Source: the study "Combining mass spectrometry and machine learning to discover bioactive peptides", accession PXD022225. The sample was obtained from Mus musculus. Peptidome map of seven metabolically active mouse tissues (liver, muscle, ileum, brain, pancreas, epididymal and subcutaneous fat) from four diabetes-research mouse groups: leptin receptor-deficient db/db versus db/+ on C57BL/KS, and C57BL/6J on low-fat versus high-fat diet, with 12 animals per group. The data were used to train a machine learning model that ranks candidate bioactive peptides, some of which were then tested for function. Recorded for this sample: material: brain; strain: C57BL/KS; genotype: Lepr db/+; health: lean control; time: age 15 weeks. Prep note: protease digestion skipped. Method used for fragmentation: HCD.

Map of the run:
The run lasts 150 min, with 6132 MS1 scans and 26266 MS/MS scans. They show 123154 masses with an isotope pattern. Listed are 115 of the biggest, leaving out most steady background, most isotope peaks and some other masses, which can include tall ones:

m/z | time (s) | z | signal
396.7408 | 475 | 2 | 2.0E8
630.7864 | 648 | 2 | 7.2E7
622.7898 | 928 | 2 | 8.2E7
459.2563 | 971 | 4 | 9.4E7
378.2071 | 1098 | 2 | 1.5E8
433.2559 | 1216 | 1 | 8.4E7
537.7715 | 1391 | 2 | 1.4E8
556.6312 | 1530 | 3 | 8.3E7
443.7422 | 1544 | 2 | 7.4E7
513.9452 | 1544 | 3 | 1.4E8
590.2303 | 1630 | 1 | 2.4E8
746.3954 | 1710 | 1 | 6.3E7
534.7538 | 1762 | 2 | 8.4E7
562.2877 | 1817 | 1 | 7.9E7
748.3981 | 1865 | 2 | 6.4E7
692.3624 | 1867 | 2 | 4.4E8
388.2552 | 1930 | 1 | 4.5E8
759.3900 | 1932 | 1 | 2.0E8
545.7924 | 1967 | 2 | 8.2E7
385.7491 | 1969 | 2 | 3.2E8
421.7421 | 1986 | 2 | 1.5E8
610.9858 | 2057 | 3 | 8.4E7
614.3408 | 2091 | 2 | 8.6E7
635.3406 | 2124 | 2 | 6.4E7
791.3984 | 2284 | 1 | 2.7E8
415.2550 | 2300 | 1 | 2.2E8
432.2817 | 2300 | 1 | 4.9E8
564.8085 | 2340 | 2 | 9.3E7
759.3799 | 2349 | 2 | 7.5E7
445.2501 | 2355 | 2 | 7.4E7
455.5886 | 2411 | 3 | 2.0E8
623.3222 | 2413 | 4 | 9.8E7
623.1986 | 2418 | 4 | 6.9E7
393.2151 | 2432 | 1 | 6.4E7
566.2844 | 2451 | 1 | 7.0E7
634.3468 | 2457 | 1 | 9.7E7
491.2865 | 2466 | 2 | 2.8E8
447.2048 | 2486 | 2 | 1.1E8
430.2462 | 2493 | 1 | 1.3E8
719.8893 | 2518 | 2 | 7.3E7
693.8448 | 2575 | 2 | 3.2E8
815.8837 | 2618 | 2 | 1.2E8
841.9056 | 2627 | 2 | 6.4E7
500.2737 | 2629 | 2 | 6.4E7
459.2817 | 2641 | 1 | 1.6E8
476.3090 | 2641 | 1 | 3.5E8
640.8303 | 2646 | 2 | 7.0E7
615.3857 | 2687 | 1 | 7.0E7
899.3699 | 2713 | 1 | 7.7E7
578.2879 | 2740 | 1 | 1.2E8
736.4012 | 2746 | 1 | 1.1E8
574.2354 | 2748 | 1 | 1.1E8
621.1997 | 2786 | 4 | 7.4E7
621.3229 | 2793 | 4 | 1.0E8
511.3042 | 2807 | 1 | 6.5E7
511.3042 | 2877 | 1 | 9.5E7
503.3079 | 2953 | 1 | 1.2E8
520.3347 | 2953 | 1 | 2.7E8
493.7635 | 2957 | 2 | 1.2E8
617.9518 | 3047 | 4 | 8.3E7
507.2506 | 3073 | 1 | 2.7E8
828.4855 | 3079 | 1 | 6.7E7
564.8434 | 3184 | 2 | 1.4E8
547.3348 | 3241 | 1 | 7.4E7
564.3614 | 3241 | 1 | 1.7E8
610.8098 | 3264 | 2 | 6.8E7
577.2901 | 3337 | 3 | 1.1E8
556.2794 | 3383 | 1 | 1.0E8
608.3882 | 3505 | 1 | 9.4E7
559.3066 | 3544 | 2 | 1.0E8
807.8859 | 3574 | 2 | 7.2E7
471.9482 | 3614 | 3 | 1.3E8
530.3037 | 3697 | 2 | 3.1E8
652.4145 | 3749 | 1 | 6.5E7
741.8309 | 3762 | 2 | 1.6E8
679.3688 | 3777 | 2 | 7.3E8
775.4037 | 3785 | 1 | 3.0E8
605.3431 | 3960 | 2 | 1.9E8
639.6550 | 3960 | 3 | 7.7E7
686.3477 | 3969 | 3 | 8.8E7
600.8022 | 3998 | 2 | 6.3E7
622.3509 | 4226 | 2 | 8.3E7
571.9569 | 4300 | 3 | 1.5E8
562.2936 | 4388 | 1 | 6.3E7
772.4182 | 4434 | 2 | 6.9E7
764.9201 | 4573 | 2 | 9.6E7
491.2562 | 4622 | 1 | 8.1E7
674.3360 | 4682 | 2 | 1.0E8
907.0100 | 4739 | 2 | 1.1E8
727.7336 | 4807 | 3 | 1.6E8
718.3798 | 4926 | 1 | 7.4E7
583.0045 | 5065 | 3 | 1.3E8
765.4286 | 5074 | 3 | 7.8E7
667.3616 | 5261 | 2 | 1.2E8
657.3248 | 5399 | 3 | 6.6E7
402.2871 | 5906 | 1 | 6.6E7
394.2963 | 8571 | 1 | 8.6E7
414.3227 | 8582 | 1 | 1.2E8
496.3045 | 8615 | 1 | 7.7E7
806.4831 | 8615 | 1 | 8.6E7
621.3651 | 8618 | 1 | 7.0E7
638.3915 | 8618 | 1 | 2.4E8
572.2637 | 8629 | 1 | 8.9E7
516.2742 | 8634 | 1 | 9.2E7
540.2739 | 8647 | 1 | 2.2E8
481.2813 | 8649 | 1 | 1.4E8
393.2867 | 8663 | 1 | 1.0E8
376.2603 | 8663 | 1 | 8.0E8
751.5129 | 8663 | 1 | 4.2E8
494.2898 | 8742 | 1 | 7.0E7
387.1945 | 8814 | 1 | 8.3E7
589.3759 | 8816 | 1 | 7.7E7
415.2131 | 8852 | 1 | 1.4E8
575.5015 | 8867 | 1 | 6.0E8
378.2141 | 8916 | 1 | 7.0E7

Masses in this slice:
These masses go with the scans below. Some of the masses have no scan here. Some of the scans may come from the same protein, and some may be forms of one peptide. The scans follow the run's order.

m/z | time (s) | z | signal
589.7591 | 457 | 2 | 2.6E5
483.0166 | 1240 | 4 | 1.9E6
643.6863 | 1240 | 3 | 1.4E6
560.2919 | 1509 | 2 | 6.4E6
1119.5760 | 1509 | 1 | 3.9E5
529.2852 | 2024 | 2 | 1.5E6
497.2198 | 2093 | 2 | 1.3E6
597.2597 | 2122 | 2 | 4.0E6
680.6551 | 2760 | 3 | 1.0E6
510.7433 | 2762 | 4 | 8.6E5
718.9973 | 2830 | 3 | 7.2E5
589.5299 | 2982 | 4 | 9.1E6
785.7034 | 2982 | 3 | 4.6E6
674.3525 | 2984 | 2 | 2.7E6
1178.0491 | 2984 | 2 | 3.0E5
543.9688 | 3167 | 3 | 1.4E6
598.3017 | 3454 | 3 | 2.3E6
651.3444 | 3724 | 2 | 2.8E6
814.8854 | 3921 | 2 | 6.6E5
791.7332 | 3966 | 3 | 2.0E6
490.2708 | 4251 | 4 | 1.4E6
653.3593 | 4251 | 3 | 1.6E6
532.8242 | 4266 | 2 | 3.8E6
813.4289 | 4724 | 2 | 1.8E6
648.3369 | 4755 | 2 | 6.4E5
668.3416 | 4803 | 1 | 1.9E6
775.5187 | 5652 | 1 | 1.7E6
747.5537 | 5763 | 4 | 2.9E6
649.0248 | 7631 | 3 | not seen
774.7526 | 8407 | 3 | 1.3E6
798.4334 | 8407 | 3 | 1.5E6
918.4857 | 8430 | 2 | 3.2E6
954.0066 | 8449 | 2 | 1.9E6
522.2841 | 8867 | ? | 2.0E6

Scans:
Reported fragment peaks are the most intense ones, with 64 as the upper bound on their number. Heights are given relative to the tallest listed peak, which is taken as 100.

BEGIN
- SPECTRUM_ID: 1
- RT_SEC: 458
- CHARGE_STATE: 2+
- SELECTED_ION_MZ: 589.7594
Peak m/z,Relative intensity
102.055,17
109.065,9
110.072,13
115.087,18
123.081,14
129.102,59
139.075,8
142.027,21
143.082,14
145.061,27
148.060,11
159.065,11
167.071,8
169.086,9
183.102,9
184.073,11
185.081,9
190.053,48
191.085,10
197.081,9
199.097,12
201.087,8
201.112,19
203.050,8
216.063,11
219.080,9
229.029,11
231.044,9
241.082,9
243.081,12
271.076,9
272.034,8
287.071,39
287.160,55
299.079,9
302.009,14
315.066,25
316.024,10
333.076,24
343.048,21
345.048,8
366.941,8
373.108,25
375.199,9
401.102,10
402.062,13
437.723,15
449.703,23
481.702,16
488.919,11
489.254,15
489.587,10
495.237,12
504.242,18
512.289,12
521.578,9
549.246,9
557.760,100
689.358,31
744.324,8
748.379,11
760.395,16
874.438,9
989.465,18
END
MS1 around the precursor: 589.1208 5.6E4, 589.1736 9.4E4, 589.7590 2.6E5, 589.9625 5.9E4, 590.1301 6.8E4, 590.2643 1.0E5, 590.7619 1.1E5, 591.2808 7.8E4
Peptide candidates:
1. [Acetyl]-M[Oxidation]DNAGKEREA (prob. 99%)
Protein: Beta-soluble NSF attachment protein (Napb, P28663)
Explained peaks: precursor-CH4SO++ 557.760; b1 190.053; b2-H2O 287.071; y6 689.358; y9 989.465; y4 504.242; imm. E 102.055; y7 760.395; y8++ 437.723; y9++ 495.237; b2-CH4SO 241.082; y3 375.199; y8 874.438; y2-H2O 201.087

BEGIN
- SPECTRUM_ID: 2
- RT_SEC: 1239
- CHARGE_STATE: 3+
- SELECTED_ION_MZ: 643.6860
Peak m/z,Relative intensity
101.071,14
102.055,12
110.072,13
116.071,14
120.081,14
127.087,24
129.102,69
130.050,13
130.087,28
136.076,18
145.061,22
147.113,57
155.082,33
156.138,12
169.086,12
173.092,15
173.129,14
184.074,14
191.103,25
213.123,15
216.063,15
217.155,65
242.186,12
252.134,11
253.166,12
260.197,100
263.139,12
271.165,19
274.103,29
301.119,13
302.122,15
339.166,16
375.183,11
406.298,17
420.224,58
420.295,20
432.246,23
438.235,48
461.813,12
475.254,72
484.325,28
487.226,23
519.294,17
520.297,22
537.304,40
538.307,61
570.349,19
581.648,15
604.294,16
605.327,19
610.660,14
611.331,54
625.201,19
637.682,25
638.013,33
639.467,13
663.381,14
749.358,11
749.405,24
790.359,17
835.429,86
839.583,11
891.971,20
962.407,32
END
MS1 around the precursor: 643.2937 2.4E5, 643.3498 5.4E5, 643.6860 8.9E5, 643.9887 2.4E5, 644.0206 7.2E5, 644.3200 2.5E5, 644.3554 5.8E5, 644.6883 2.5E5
Peptide candidates:
1. LRIKKSIQGDGEGDGDLK (prob. 90%)
Protein: Beta-soluble NSF attachment protein (Napb, P28663)
Explained peaks: y2 260.197; b16++ 835.429; y1-H2O 129.102; y1 147.113; precursor-NH3+++ 638.013; y10 962.407; y1-NH3 130.087; b8++ 484.325; precursor-H2O+++ 637.682; b2-NH3++ 127.087; b14++ 749.405; y4 432.246; b17++ 891.971; b7++ 420.295; b10++ 570.349; y8 790.359; y6 604.294; b12++ 663.381; imm. Q 101.071; b5 639.467; y2-H2O 242.186; imm. E 102.055; b2-NH3 253.166; b7 839.583

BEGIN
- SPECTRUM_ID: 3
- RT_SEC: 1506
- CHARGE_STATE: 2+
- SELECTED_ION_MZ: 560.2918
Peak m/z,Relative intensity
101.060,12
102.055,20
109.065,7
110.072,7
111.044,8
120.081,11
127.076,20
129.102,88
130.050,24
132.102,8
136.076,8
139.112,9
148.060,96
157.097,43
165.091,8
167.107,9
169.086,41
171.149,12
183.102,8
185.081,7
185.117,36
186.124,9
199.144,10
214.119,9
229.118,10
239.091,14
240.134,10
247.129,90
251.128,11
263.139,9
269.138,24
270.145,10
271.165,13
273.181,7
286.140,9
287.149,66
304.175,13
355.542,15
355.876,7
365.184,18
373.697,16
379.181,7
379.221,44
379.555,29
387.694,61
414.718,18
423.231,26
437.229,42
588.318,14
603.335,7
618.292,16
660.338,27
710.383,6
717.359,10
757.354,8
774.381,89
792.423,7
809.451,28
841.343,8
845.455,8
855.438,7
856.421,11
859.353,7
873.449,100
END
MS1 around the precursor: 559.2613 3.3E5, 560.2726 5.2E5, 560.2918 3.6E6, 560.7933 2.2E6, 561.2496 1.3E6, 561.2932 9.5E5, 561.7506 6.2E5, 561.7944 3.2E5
Peptide candidates:
1. GVEKM[Oxidation]VNVVE (prob. 99%)
Protein: Neuroendocrine convertase 1 (Pcsk1, P63239)
Explained peaks: b8 873.449; y1 148.060; y2 247.129; b7 774.381; a2 129.102; b7++ 387.694; b2 157.097; b8++ 437.229; b8-CH4SO 809.451; b6 660.338; y1-H2O 130.050; imm. E 102.055; VV-CO internal 171.149; b8-NH3 856.421; y2-H2O 229.118; VV internal 199.144; VN internal 214.119; VN-CO internal 186.124; b3 286.140; b7-NH3 757.354; a8 845.455; b7-NH3++ 379.181; b8-H2O 855.438; b7-CH4SO 710.383

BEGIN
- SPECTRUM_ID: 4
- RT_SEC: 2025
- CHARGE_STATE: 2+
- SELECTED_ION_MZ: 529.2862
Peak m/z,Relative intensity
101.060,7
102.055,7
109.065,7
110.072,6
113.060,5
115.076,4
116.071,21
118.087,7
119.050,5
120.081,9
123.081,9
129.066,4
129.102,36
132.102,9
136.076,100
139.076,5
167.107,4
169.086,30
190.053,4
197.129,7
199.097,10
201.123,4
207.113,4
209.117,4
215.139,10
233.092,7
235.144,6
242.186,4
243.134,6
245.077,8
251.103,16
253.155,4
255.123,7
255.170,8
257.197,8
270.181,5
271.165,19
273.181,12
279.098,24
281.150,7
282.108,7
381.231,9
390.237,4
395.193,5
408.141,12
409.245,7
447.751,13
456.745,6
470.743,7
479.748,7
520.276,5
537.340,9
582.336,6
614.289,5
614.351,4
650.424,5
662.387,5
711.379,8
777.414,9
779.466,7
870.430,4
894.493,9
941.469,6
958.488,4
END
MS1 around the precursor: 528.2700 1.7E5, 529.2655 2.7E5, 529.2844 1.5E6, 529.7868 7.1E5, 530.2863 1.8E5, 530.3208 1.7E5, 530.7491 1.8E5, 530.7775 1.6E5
Peptide candidates:
1. YDEIKKYV (prob. 99%)
Protein: ADP/ATP translocase 1 (Slc25a4, P48962)
Explained peaks: imm. Y 136.076; b2 279.098; a2 251.103; y7++ 447.751; b3 408.141; EI-CO internal 215.139; y4 537.340; b6 777.414; y6-H2O++ 381.231; y7 894.493; KK internal 257.197; DE internal 245.077; y3 409.245; y2 281.150; y1 118.087; imm. E 102.055; b7++ 470.743; y6 779.466; EI internal 243.134; precursor-H2O++ 520.276; y5 650.424; IK internal 242.186; y6++ 390.237

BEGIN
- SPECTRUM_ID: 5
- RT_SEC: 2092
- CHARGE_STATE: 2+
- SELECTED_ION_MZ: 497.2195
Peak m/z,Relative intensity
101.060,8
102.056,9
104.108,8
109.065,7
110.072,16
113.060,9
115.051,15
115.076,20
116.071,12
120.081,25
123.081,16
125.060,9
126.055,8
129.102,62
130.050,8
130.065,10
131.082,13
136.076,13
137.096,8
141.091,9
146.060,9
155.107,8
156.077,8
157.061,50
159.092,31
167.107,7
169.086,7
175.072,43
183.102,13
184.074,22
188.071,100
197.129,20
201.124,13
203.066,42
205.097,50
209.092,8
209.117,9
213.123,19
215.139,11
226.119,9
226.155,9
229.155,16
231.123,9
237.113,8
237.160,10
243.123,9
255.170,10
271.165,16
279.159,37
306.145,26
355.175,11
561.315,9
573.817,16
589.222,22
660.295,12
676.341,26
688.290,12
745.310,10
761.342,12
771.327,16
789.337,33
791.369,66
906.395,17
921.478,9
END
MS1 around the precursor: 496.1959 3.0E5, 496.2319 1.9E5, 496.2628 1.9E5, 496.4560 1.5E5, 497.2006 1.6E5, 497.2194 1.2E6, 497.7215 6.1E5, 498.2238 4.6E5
Peptide candidates:
1. SDDDRVTW (prob. 99%)
Protein: Neuroendocrine convertase 1 (Pcsk1, P63239)
Explained peaks: y6 791.369; y1 205.097; a2 175.072; b2 203.066; b7 789.337; imm. W 159.092; y5 676.341; y2 306.145; b5 589.222; y7 906.395; b7-H2O 771.327; b6 688.290; a6 660.295; a7 761.342; y4 561.315

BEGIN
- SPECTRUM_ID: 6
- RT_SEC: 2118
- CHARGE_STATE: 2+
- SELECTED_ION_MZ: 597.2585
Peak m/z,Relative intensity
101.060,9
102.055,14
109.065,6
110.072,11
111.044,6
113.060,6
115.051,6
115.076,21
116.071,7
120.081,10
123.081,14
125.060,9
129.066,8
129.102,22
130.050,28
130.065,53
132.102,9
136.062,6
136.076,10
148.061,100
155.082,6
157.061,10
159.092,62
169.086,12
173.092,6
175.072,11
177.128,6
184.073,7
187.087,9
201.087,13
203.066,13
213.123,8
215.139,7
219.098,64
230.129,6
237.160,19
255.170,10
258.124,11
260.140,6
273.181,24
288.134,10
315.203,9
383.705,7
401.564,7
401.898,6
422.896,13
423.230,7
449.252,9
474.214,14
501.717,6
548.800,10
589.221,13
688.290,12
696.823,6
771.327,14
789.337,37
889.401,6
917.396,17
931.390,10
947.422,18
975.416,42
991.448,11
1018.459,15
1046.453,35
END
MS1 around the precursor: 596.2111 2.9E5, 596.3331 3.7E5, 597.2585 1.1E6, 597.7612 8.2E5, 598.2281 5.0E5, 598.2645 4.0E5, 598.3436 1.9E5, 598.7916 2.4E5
Relative to scan 5, the neutral mass is about 200.08 Da heavier. Shared peaks include scan 5's b2, b5, b6 and b7. Moved by the same mass: scan 5's y6 to 991.448 (y8 here).
Peptide candidates:
1. SDDDRVTWAE (prob. 95%)
Protein: Neuroendocrine convertase 1 (Pcsk1, P63239)
Explained peaks: y1 148.061; y2 219.098; imm. W 159.092; b8 975.416; b7 789.337; b9 1046.453; y1-H2O 130.050; a8 947.422; a9 1018.459; imm. E 102.055; b7-H2O 771.327; b2 203.066; b5 589.221; y2-H2O 201.087; b6 688.290; a2 175.072; y8 991.448; WA internal 258.124; TW internal 288.134; WA-CO internal 230.129; TW-CO internal 260.140

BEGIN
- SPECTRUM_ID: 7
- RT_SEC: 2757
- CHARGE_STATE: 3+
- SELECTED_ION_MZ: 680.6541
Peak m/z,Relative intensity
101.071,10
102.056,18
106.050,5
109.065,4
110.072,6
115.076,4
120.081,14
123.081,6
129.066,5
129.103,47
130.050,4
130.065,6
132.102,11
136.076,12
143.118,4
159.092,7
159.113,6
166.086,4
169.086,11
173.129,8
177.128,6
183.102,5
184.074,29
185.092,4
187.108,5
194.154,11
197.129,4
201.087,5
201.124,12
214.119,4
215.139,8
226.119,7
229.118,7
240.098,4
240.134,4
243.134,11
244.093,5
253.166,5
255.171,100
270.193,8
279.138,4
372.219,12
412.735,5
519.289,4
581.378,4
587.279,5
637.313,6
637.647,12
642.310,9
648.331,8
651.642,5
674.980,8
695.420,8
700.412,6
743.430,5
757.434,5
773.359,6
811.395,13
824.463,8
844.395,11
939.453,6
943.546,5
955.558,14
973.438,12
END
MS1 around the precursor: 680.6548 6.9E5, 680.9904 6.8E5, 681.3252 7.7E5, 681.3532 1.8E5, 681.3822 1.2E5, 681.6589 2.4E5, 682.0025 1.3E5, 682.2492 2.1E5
Peptide candidates:
1. DDRVTWAEQQYEKERS (prob. 99%)
Protein: Neuroendocrine convertase 1 (Pcsk1, P63239)
Explained peaks: imm. E 102.056; y6 811.395; b8 973.438; imm. Y 136.076; b7 844.395; imm. Q 101.071; y15+++ 642.310; y5 648.331; precursor-NH3+++ 674.980; imm. W 159.092; b6 773.359; y7 939.453; y1 106.050; b5 587.279; y4 519.289

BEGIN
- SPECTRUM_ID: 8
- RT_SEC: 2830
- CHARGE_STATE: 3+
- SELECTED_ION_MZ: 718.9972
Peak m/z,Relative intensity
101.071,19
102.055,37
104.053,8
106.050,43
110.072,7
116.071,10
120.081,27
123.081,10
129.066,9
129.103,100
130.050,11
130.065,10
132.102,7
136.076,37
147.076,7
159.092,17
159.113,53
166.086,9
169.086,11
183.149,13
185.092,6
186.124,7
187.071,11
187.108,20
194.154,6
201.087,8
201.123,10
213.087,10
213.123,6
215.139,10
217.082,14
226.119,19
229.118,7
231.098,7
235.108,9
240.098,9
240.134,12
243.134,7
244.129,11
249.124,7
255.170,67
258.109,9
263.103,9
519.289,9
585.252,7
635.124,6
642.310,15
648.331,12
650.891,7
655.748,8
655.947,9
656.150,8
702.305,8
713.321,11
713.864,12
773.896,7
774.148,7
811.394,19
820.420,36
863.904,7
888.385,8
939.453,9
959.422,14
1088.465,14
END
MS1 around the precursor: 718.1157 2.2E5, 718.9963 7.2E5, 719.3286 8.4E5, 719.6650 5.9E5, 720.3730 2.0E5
Compared with scan 7, this peptide measures about 115.03 Da heavier. The peaks in common include that scan's y1, y4, y5, y6, y7 and y15+++. Shifted by that mass: that scan's b5 to 702.305 (b6 here), b6 to 888.385 (b7 here), b7 to 959.422 (b8 here), b8 to 1088.465 (b9 here).
Peptide candidates:
1. DDDRVTWAEQQYEKERS (prob. 99%)
Protein: Neuroendocrine convertase 1 (Pcsk1, P63239)
Explained peaks: y1 106.050; imm. E 102.055; imm. Y 136.076; y6 811.394; imm. Q 101.071; imm. W 159.092; y15+++ 642.310; b9 1088.465; b8 959.422; y5 648.331; precursor-NH3+++ 713.321; y7 939.453; y4 519.289; b6 702.305; b7 888.385

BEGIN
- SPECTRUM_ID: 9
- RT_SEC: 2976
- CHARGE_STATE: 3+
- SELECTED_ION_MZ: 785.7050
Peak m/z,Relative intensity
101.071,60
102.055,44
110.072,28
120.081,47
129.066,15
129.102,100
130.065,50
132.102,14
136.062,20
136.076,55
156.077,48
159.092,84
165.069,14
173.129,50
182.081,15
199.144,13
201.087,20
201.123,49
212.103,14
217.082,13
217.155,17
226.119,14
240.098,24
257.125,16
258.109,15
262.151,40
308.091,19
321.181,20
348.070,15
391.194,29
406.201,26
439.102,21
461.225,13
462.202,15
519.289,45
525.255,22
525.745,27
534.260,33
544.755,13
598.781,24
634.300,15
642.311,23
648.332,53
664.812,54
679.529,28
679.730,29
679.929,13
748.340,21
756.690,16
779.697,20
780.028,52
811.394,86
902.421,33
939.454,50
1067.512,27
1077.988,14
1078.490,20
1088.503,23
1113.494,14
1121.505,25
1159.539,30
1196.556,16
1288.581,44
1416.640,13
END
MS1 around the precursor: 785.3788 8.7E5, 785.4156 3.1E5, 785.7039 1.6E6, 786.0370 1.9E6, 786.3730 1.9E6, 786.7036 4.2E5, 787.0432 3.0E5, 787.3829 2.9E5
Against scan 8, the neutral mass is about 200.12 Da heavier. Recurring here: that scan's y4, y5, y6 and y7. Moved by the same mass: scan 8's b6 to 902.421 (b8 here), b7 to 1088.503 (b9 here), b8 to 1159.539 (b10 here), b9 to 1288.581 (b11 here).
Peptide candidates:
1. LSDDDRVTWAEQQYEKERS (prob. 99%)
Protein: Neuroendocrine convertase 1 (Pcsk1, P63239)
Explained peaks: y6 811.394; imm. W 159.092; imm. Q 101.071; imm. Y 136.076; y5 648.332; precursor-NH3+++ 780.028; a2 173.129; y7 939.454; b2 201.123; y4 519.289; imm. E 102.055; b11 1288.581; y2 262.151; y8++ 534.260; b8 902.421; b10 1159.539; y3 391.194; y8-NH3++ 525.745; y8 1067.512; y6++ 406.201; y18++ 1121.505; EQ-H2O internal 240.098; y9++ 598.781; b9 1088.503; y8-H2O++ 525.255; y17++ isotope 1078.490; AE internal 201.087; precursor-H2O+++ 779.697; y9 1196.556; QQ internal 257.125; y10++ 634.300; EQ internal 258.109; y17++ 1077.988; y7-H2O++ 461.225; b12 1416.640; b9++ 544.755

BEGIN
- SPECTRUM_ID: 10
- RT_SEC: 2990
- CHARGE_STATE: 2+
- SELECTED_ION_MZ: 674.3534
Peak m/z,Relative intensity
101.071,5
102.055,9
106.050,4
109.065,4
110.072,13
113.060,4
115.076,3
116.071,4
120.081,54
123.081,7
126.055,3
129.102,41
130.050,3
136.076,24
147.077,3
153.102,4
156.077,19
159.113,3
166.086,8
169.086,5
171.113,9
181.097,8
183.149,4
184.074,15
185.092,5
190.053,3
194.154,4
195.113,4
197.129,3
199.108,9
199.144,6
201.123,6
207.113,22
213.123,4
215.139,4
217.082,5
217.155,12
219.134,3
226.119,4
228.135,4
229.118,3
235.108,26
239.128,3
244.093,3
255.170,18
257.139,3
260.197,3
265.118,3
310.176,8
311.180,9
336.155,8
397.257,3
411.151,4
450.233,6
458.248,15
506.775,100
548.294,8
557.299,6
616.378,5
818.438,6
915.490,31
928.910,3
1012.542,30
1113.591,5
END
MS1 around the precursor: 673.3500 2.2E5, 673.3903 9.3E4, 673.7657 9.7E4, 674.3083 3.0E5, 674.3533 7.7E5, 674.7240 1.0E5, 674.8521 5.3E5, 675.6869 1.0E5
Peptide candidates:
1. AYTPPSDLQSRL (prob. 90%)
Protein: Large ribosomal subunit protein mL50 (Mrpl50, Q8VDT9)
Explained peaks: y9++ 506.775; y8 915.490; y9 1012.542; b2 235.108; imm. Y 136.076; a2 207.113; y8++ 458.248; TP internal 199.108; TP-CO internal 171.113; TP-H2O internal 181.097; b3 336.155; y10-H2O++ 548.294; y7 818.438; y10++ 557.299; DL-CO internal 201.123; y5 616.378; y10 1113.591; PS internal 185.092; imm. Q 101.071; PP internal 195.113; YT internal 265.118; DL internal 229.118

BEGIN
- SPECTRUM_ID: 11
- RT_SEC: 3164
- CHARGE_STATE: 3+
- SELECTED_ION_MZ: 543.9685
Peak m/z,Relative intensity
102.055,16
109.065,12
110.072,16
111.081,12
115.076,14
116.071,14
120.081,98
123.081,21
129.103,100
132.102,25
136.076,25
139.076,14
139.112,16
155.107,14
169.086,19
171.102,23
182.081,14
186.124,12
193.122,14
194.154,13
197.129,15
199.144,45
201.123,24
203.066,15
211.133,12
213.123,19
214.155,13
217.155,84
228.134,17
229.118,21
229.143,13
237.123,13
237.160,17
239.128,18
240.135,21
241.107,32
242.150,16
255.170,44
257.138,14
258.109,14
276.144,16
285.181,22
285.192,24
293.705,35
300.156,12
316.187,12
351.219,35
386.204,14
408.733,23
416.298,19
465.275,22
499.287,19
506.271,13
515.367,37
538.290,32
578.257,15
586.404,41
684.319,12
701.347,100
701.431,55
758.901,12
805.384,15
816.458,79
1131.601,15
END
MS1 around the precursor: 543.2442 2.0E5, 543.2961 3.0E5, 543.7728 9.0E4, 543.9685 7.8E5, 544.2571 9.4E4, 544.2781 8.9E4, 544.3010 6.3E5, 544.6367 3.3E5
Peptide candidates:
1. KEQISDIDDAVRKL (prob. 99%)
Protein: Activated RNA polymerase II transcriptional coactivator p15 (Sub1, P11031)
Explained peaks: b6 701.347; y7 816.458; y6 701.431; y5 586.404; y4 515.367; y5++ 293.705; y6++ 351.219; precursor-NH3+++ 538.290; y1 132.102; y5-NH3++ 285.192; y7++ 408.733; y8++ 465.275; b2-H2O 240.135; y3 416.298; b4 499.287; imm. E 102.055; y10 1131.601; b3 386.204; b6-NH3 684.319

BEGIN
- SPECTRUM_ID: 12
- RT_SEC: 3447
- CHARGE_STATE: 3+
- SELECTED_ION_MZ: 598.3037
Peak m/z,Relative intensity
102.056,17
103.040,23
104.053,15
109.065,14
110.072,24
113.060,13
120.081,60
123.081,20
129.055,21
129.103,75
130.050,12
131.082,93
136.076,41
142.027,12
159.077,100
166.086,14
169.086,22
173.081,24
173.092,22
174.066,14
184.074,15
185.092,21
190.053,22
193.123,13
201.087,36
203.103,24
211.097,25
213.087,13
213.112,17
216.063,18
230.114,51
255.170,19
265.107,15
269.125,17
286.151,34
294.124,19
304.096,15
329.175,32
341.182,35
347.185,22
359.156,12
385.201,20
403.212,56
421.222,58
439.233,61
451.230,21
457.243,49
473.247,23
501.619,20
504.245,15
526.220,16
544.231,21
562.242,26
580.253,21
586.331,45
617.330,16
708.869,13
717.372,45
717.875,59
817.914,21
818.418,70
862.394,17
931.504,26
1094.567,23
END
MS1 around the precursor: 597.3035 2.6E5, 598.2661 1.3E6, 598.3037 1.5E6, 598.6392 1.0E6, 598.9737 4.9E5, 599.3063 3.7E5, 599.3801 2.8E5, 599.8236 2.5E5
Peptide candidates:
1. SAAEPDKYLTMIRNPS (prob. 99%)
Protein: N-acylethanolamine-hydrolyzing acid amidase (Naaa, Q9D7V9)
Explained peaks: b2 159.077; a2 131.082; y7 818.418; y12++ 717.875; b3 230.114; y6 717.372; y5 586.331; imm. Y 136.076; AE internal 201.087; PDK internal 341.182; y8 931.504; y2 203.103; y4 473.247; y9 1094.567; AE-CO internal 173.092; y2-H2O 185.092; y14++ 817.914; b8 862.394; imm. E 102.056; PDKYL internal 617.330; PDKY internal 504.245; imm. M 104.053; PD internal 213.087; y12-H2O++ 708.869; b4 359.156

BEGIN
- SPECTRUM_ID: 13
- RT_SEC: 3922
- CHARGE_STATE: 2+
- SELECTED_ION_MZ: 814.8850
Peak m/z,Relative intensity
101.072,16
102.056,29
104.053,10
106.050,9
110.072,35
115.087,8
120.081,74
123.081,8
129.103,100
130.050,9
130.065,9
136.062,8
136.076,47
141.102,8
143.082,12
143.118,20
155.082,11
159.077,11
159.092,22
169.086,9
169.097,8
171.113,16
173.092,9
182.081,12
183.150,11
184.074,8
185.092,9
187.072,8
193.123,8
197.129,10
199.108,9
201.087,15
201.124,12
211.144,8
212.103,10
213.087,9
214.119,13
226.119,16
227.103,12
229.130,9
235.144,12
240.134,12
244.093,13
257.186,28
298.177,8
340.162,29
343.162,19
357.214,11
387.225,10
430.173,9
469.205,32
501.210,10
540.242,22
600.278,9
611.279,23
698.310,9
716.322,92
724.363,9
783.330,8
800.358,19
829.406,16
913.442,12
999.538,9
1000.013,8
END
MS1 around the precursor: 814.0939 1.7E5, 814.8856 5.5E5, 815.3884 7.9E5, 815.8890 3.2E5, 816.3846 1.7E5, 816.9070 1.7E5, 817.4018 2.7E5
Peptide candidates:
1. VNEWAAEIPGGQEAAS (prob. 90%)
Protein: Neuroendocrine convertase 1 (Pcsk1, P63239)
Explained peaks: y8 716.322; PGGQE internal 469.205; PGGQ internal 340.162; imm. E 102.056; PGGQEA internal 540.242; imm. W 159.092; b7 800.358; b3 343.162; y9 829.406; imm. Q 101.072; b2 214.119; b8 913.442; y2-H2O 159.077; PGG internal 212.103; NEWA internal 501.210; NEW internal 430.173; y1 106.050; y8-H2O 698.310; b5 600.278; b7-NH3 783.330

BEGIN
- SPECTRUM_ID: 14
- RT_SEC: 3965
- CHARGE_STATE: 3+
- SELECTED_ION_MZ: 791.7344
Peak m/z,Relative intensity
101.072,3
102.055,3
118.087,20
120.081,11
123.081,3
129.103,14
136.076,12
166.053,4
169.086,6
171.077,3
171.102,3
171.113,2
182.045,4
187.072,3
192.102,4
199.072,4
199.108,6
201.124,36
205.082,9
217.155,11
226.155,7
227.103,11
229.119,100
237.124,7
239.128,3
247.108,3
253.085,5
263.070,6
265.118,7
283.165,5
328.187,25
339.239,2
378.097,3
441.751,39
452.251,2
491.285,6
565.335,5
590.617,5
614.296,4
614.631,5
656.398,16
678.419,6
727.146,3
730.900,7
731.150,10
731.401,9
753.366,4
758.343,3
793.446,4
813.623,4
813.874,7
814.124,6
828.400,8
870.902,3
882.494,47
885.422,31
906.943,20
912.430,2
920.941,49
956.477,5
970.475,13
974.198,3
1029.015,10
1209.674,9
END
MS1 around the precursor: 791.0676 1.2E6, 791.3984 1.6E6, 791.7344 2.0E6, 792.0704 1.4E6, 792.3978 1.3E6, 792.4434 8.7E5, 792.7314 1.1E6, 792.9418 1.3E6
Peptide candidates: no peptide assigned

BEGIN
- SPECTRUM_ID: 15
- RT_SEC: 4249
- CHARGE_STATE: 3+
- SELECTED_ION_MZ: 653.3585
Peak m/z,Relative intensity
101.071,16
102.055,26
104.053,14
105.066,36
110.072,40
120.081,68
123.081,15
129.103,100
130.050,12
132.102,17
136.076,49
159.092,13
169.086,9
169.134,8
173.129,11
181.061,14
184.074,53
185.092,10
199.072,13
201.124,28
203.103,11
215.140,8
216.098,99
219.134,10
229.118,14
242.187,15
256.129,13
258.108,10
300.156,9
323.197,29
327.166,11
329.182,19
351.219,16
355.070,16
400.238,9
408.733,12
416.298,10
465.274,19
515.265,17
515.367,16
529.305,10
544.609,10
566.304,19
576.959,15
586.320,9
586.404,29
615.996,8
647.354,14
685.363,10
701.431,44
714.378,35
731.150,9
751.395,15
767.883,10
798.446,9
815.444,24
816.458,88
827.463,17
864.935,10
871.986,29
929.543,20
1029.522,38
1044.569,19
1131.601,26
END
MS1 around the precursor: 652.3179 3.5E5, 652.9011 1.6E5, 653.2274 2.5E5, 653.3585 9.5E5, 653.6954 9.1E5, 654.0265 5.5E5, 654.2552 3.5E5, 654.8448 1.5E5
Against scan 11, this peptide measures about 328.17 Da heavier. Shared peaks include scan 11's y4, y5, y6, y6++, y7, y7++, y8++ and y10. Shifted by that mass: scan 11's b3 to 714.378 (b6 here), b4 to 827.463 (b7 here), b6 to 1029.522 (b9 here).
Peptide candidates:
1. SQLKEQISDIDDAVRKL (prob. 99%)
Protein: Activated RNA polymerase II transcriptional coactivator p15 (Sub1, P11031)
Explained peaks: b2 216.098; y7 816.458; y6 701.431; b9 1029.522; b6 714.378; y5 586.404; y15++ 871.986; IS internal 201.124; y10 1131.601; imm. E 102.055; y14++ 815.444; y8 929.543; b3 329.182; y8++ 465.274; y10++ 566.304; y9 1044.569; b7 827.463; b9++ 515.265; y1 132.102; imm. Q 101.071; y6++ 351.219; y4 515.367; y13++ 751.395; y2-H2O 242.187; DI internal 229.118; precursor-H2O+++ 647.354; b2-NH3 199.072; y7++ 408.733; IS-CO internal 173.129; y3 416.298; EQ internal 258.108; b5 586.320; y7-H2O 798.446

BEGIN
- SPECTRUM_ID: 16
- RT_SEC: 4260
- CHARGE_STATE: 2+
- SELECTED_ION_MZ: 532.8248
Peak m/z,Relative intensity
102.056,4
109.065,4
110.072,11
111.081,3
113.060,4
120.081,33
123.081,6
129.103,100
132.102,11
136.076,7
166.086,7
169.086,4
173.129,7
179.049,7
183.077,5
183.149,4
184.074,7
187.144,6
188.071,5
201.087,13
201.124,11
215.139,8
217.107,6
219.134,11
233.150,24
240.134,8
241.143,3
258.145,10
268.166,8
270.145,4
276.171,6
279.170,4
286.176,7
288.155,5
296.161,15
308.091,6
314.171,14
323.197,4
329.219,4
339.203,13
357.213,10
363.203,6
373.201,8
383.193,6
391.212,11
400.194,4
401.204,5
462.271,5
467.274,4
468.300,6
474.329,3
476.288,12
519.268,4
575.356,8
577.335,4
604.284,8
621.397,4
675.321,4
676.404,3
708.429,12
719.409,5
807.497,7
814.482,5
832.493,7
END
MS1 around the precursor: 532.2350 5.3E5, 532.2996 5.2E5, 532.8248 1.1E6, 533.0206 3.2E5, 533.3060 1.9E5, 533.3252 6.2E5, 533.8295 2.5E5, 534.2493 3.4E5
Peptide candidates:
1. [Acetyl]-SKVSFKITL (prob. 99%)
Protein: Ubiquitin-fold modifier 1 (Ufm1, P61961)
Explained peaks: imm. F 120.081; y2 233.150; b5++ 296.161; b3-H2O 339.203; SFKI internal 476.288; y6 708.429; y1 132.102; b3 357.213; b2 258.145; y2-H2O 215.139; b2-H2O 240.134; b7 832.493; y7 807.497; y8++ 468.300; SFK internal 363.203; b7-H2O 814.482; b6 719.409; KVSF internal 462.271; b8++ 467.274; a1 102.056; y5 621.397; a3 329.219; y4 474.329

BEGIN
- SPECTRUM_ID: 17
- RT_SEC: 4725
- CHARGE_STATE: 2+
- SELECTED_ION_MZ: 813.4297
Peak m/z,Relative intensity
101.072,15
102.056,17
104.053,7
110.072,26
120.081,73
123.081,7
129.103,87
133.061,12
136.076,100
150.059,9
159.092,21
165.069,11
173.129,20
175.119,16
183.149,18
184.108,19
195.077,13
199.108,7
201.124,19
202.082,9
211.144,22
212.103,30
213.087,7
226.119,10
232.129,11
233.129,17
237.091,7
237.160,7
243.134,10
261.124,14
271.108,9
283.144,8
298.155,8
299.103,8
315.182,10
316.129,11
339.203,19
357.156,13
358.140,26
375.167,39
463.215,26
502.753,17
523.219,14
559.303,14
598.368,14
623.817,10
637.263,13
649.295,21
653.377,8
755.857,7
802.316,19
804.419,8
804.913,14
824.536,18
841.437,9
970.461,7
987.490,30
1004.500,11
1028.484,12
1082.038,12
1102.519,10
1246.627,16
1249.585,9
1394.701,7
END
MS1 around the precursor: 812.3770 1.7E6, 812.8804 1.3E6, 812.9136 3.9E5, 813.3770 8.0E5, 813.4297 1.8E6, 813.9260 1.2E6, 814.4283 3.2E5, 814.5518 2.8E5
Peptide candidates:
1. [Acetyl]-GNRGMEDLIPLVNR (prob. 60%)
Protein: Dynamin-1 (Dnm1, P39053), if the peptide is right
Explained peaks: b7 802.316; y7 824.536; imm. E 102.056; y1 175.119; y5 598.368; precursor-NH3++ 804.913; b9 1028.484; precursor-H2O++ 804.419; imm. M 104.053

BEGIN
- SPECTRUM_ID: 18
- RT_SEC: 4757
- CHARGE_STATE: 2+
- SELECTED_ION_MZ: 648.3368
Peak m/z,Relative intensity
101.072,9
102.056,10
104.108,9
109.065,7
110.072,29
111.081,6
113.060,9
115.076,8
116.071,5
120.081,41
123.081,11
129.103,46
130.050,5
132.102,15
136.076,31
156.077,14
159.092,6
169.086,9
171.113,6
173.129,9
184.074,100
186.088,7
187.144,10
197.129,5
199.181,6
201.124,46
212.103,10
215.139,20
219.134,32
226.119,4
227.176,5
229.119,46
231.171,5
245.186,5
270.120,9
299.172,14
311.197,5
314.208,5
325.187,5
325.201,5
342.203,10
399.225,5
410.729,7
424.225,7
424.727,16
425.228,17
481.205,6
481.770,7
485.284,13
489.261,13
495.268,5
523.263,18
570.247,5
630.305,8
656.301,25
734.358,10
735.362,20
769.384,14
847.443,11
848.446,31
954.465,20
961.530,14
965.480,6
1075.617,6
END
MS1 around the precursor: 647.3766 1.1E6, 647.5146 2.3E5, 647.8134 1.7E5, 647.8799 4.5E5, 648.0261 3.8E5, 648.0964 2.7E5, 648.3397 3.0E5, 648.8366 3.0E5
Peptide candidates:
1. DLLGQIGSLENH (prob. 99%)
Protein: Neuroendocrine convertase 1 (Pcsk1, P63239)
Explained peaks: a2 201.124; b2 229.119; imm. H 110.072; y6 656.301; y9 954.465; LGQ internal 299.172; y7 769.384; y1 156.077; b3 342.203; imm. E 102.056; imm. Q 101.072; y2 270.120; a3 314.208; b4 399.225

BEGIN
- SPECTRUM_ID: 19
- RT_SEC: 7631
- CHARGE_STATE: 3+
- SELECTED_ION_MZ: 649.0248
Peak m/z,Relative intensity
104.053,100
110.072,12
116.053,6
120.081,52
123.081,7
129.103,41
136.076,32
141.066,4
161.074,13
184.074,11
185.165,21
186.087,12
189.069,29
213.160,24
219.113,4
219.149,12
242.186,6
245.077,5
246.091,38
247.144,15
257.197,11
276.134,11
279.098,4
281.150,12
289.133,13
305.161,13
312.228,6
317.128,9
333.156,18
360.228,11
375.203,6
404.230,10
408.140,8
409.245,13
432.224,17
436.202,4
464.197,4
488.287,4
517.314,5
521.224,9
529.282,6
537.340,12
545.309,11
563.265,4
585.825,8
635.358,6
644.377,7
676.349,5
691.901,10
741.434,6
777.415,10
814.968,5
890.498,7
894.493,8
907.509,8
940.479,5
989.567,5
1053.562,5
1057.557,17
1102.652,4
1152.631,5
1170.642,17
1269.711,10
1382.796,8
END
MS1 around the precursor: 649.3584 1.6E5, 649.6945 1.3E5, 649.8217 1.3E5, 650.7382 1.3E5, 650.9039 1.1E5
Compared with scan 4, this peptide measures about 887.49 Da heavier. Shared peaks include scan 4's y2, y3, y4 and y7.
Peptide candidates:
1. MGGAFVLVLYDEIKKYV (prob. 99%)
Protein: ADP/ATP translocase 1 (Slc25a4, P48962)
Explained peaks: imm. M 104.053; imm. F 120.081; b3 246.091; imm. Y 136.076; b2 189.069; VL internal 213.160; VL-CO internal 185.165; GGAF internal 333.156; y8 1057.557; y9 1170.642; FV internal 247.144; y3 409.245; a4 289.133; a2 161.074; y2 281.150; FV-CO internal 219.149; y4 537.340; GGA internal 186.087; KK internal 257.197; GAF internal 276.134; FVL internal 360.228; y10 1269.711; y11++ 691.901; b4 317.128; LYDE internal 521.224; y16++ 907.509; YDE internal 408.140; y9++ 585.825; y11 1382.796; y7 894.493; y12++ 741.434; GAFV internal 375.203; y8++ 529.282; y10++ 635.358; IK internal 242.186; VLV internal 312.228; y13++ 814.968; b7 676.349; DE internal 245.077; y9-H2O 1152.631; AF internal 219.113; b5 464.197; a5 436.202; b6 563.265; YD internal 279.098

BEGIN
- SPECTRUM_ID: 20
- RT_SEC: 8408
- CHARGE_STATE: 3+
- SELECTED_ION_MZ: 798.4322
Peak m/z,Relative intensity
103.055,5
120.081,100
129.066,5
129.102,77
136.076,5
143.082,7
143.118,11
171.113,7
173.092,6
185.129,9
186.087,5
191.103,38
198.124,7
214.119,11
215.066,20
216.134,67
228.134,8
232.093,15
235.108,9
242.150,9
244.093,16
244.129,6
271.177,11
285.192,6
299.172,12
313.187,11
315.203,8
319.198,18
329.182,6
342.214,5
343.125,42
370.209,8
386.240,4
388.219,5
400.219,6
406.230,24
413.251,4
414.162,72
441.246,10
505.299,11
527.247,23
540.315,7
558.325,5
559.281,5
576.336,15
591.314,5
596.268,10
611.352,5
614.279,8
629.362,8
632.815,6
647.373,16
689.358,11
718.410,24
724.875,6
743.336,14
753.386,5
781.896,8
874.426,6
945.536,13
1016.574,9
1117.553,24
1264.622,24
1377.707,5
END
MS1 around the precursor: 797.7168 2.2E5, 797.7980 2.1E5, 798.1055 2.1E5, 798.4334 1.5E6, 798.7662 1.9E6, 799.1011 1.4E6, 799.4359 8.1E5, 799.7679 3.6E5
Peptide candidates:
1. [Acetyl]-GDQALSFLKDFLAGGIAAAVSKTA (prob. 99%)
Protein: ADP/ATP translocase 1 (Slc25a4, P48962)
Explained peaks: imm. F 120.081; b4 414.162; SK internal 216.134; b3 343.125; y2 191.103; b10 1117.553; y4 406.230; b11 1264.622; y8 718.410; b5 527.247; b2 215.066; y3 319.198; DQ internal 244.093; y7 647.373; y6 576.336; b7-H2O 743.336; y11 945.536; LAGG internal 299.172; y5 505.299; AAA internal 214.119; b12++ 689.358; GI-CO internal 143.118; QAL internal 313.187; b6-H2O 596.268; LAG internal 242.150; y12 1016.574; SF internal 235.108; AL internal 185.129; GGI internal 228.134; VSK internal 315.203; b6 614.279; y7-H2O 629.362; b15++ 781.896; GI internal 171.113; AA internal 143.082; SK-H2O internal 198.124; b13++ 724.875; KD internal 244.129; y2-H2O 173.092; AAVS internal 329.182; b11++ 632.815; QALS internal 400.219; b8 874.426; y6-H2O 558.325; AGG internal 186.087; y4-H2O 388.219; b10++ 559.281; b12 1377.707; AG internal 129.066; b14++ 753.386; AVSK internal 386.240

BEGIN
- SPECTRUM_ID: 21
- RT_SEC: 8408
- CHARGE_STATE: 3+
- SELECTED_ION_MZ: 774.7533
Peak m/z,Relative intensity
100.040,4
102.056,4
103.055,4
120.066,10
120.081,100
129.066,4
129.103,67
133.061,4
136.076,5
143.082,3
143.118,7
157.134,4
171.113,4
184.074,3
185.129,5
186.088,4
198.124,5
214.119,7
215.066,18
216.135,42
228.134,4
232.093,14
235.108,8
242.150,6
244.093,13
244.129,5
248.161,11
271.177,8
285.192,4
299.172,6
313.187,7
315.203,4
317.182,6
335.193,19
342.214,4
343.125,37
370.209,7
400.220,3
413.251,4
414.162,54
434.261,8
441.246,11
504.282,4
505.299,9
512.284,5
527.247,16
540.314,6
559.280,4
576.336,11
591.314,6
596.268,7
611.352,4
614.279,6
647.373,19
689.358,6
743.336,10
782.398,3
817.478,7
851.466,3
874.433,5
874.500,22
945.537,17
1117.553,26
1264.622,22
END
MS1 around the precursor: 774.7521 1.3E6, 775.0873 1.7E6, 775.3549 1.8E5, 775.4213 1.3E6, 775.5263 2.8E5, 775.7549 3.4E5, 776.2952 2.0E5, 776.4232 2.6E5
Against scan 20, this peptide measures about 71.04 Da lighter. The peaks in common include scan 20's b4, b5, b6, b8, b10, b10++, b11 and b12++. Moved by the same mass: that scan's y2 to 120.066 (y1 here), y3 to 248.161 (y2 here), y4 to 335.193 (y3 here), y5 to 434.261 (y4 here), y6 to 505.299 (y5 here).
Peptide candidates:
1. [Acetyl]-GDQALSFLKDFLAGGIAAAVSKT (prob. 99%)
Protein: ADP/ATP translocase 1 (Slc25a4, P48962)
Explained peaks: imm. F 120.081; b4 414.162; SK internal 216.135; b3 343.125; b10 1117.553; y10 874.500; b11 1264.622; y7 647.373; y3 335.193; b2 215.066; y11 945.537; b5 527.247; DQ internal 244.093; y2 248.161; y6 576.336; b7-H2O 743.336; y1 120.066; y5 505.299; y4 434.261; SF internal 235.108; AAA internal 214.119; GI-CO internal 143.118; QAL internal 313.187; y9 817.478; b6-H2O 596.268; LAGG internal 299.172; b12++ 689.358; b6 614.279; y3-H2O 317.182; LAG internal 242.150; SK-H2O internal 198.124; b8 874.433; KD internal 244.129; AL internal 185.129; GI internal 171.113; FLKD internal 504.282; GGI internal 228.134; y1-H2O 102.056; AG internal 129.066; AL-CO internal 157.134; b10++ 559.280; VSK internal 315.203; b1 100.040; AGG internal 186.088; AA internal 143.082; QALS internal 400.220

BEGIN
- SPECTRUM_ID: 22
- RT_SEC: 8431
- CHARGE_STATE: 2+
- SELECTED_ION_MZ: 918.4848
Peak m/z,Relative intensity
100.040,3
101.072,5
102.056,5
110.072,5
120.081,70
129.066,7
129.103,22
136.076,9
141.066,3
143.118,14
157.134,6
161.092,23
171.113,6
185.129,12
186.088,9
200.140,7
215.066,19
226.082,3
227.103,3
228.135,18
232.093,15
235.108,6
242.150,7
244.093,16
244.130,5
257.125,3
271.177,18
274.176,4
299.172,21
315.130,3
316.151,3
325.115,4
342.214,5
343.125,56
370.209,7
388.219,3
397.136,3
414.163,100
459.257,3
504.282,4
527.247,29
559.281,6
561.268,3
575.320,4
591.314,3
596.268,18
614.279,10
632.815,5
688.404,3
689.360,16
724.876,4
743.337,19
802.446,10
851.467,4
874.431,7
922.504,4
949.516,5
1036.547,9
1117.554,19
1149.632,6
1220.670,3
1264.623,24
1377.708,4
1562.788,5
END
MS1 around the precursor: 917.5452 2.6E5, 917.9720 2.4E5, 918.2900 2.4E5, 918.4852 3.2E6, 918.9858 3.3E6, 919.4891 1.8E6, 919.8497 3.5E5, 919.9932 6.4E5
Against scan 21, the neutral mass is about 486.28 Da lighter. The peaks in common include that scan's b4, b5, b6, b8, b10, b10++, b11 and b12++. Shifted by that mass: scan 21's y7 to 161.092 (y2 here), y10 to 388.219 (y5 here), y11 to 459.257 (y6 here).
Peptide candidates:
1. [Acetyl]-GDQALSFLKDFLAGGIAA (prob. 99%)
Protein: ADP/ATP translocase 1 (Slc25a4, P48962)
Explained peaks: b4 414.163; imm. F 120.081; b3 343.125; b5 527.247; b11 1264.623; y2 161.092; LAGG internal 299.172; b2 215.066; b10 1117.554; b7-H2O 743.337; GGI internal 228.135; b6-H2O 596.268; DQ internal 244.093; b12++ 689.360; GI-CO internal 143.118; AL internal 185.129; b6 614.279; y16-H2O++ 802.446; AGG internal 186.088; AG internal 129.066; LAG internal 242.150; b8 874.431; SF internal 235.108; GI internal 171.113; b10++ 559.281; AL-CO internal 157.134; b11++ 632.815; b15 1562.788; imm. Q 101.072; KD internal 244.130; b12 1377.708; FLKD internal 504.282; b3-H2O 325.115; y3 274.176; b13++ 724.876; b1 100.040; b4-NH3 397.136; y5 388.219; a3 315.130; y6 459.257

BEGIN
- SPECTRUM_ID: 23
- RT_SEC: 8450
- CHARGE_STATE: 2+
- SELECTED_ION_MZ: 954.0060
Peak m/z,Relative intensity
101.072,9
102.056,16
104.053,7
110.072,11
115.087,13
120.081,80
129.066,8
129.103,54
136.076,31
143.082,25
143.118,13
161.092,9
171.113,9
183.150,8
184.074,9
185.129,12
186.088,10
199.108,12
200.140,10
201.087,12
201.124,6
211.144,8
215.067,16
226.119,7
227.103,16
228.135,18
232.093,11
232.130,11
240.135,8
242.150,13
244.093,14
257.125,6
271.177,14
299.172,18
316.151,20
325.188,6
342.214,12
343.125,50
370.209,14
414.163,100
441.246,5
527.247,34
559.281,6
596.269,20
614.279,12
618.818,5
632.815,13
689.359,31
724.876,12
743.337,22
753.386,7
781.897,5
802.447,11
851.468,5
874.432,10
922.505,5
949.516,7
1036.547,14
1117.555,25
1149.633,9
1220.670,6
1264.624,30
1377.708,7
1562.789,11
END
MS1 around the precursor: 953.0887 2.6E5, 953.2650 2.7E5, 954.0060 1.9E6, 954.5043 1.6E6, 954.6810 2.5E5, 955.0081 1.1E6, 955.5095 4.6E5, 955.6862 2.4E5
Compared with scan 22, the neutral mass is about 71.04 Da heavier. The peaks in common include that scan's b10++, b11, b11++, b12, b12++, b13++, b15 and y2.
Peptide candidates:
1. [Acetyl]-GDQALSFLKDFLAGGIAAA (prob. 99%)
Protein: ADP/ATP translocase 1 (Slc25a4, P48962)
Explained peaks: b4 414.163; imm. F 120.081; b3 343.125; b5 527.247; b12++ 689.359; b11 1264.624; b10 1117.555; y2-H2O 143.082; b7-H2O 743.337; b6-H2O 596.269; GGI internal 228.135; LAGG internal 299.172; b2 215.067; DQ internal 244.093; LAG internal 242.150; b11++ 632.815; GI-CO internal 143.118; b13++ 724.876; b6 614.279; AL internal 185.129; b15 1562.789; y3 232.130; AGG internal 186.088; b8 874.432; imm. Q 101.072; y2 161.092; GI internal 171.113; AG internal 129.066; b14++ 753.386; b12 1377.708; b10++ 559.281; LS internal 201.124; b15++ 781.897

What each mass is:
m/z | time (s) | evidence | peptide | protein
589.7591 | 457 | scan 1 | [Acetyl]-M[Oxidation]DNAGKEREA | Napb
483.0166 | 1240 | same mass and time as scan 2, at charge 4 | LRIKKSIQGDGEGDGDLK | Napb
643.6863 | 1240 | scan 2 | LRIKKSIQGDGEGDGDLK | Napb
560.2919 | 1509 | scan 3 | GVEKM[Oxidation]VNVVE | Pcsk1
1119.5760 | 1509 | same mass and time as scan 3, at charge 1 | GVEKM[Oxidation]VNVVE | Pcsk1
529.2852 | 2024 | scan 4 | YDEIKKYV | Slc25a4
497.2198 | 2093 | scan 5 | SDDDRVTW | Pcsk1
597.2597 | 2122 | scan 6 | SDDDRVTWAE | Pcsk1
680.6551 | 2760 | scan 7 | DDRVTWAEQQYEKERS | Pcsk1
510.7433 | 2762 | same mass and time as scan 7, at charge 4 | DDRVTWAEQQYEKERS | Pcsk1
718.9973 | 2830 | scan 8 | DDDRVTWAEQQYEKERS | Pcsk1
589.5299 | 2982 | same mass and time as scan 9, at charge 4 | LSDDDRVTWAEQQYEKERS | Pcsk1
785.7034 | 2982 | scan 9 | LSDDDRVTWAEQQYEKERS | Pcsk1
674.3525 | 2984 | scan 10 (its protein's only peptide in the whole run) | AYTPPSDLQSRL | Mrpl50 (rests on one peptide)
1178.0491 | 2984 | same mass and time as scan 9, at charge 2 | LSDDDRVTWAEQQYEKERS | Pcsk1
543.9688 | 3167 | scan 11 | KEQISDIDDAVRKL | Sub1
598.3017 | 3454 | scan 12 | SAAEPDKYLTMIRNPS | Naaa
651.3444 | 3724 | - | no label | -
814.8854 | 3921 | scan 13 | VNEWAAEIPGGQEAAS | Pcsk1
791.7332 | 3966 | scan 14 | no label | -
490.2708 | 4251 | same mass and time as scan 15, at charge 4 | SQLKEQISDIDDAVRKL | Sub1
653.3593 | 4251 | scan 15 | SQLKEQISDIDDAVRKL | Sub1
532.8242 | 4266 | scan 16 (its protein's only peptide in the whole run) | [Acetyl]-SKVSFKITL | Ufm1 (rests on one peptide)
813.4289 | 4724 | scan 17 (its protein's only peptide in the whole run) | [Acetyl]-GNRGMEDLIPLVNR (uncertain) | Dnm1, if the peptide is right (rests on one peptide)
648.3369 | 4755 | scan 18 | DLLGQIGSLENH | Pcsk1
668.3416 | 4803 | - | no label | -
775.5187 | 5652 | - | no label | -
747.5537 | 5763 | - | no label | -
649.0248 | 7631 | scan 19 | MGGAFVLVLYDEIKKYV | Slc25a4
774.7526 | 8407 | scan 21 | [Acetyl]-GDQALSFLKDFLAGGIAAAVSKT | Slc25a4
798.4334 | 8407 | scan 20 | [Acetyl]-GDQALSFLKDFLAGGIAAAVSKTA | Slc25a4
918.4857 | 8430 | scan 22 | [Acetyl]-GDQALSFLKDFLAGGIAA | Slc25a4
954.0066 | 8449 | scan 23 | [Acetyl]-GDQALSFLKDFLAGGIAAA | Slc25a4
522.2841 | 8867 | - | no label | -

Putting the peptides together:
- Scans 1 and 2: 2 peptides of Beta-soluble NSF attachment protein (Napb, P28663). These scans cover residues 1-10 and 281-298 of its 298 residues.
- Scans 3, 5, 6, 7, 8, 9, 13 and 18: 8 peptides of Neuroendocrine convertase 1 (Pcsk1, P63239). These scans cover residues 32-47, 56-67, 90-108 and 619-628 of its 753 residues.
- Scans 4, 19, 20, 21, 22 and 23: 6 peptides of ADP/ATP translocase 1 (Slc25a4, P48962). These scans cover residues 2-25 and 282-298 of its 298 residues.
- Scans 11 and 15: 2 peptides of Activated RNA polymerase II transcriptional coactivator p15 (Sub1, P11031). These scans cover residues 111-127 of its 127 residues.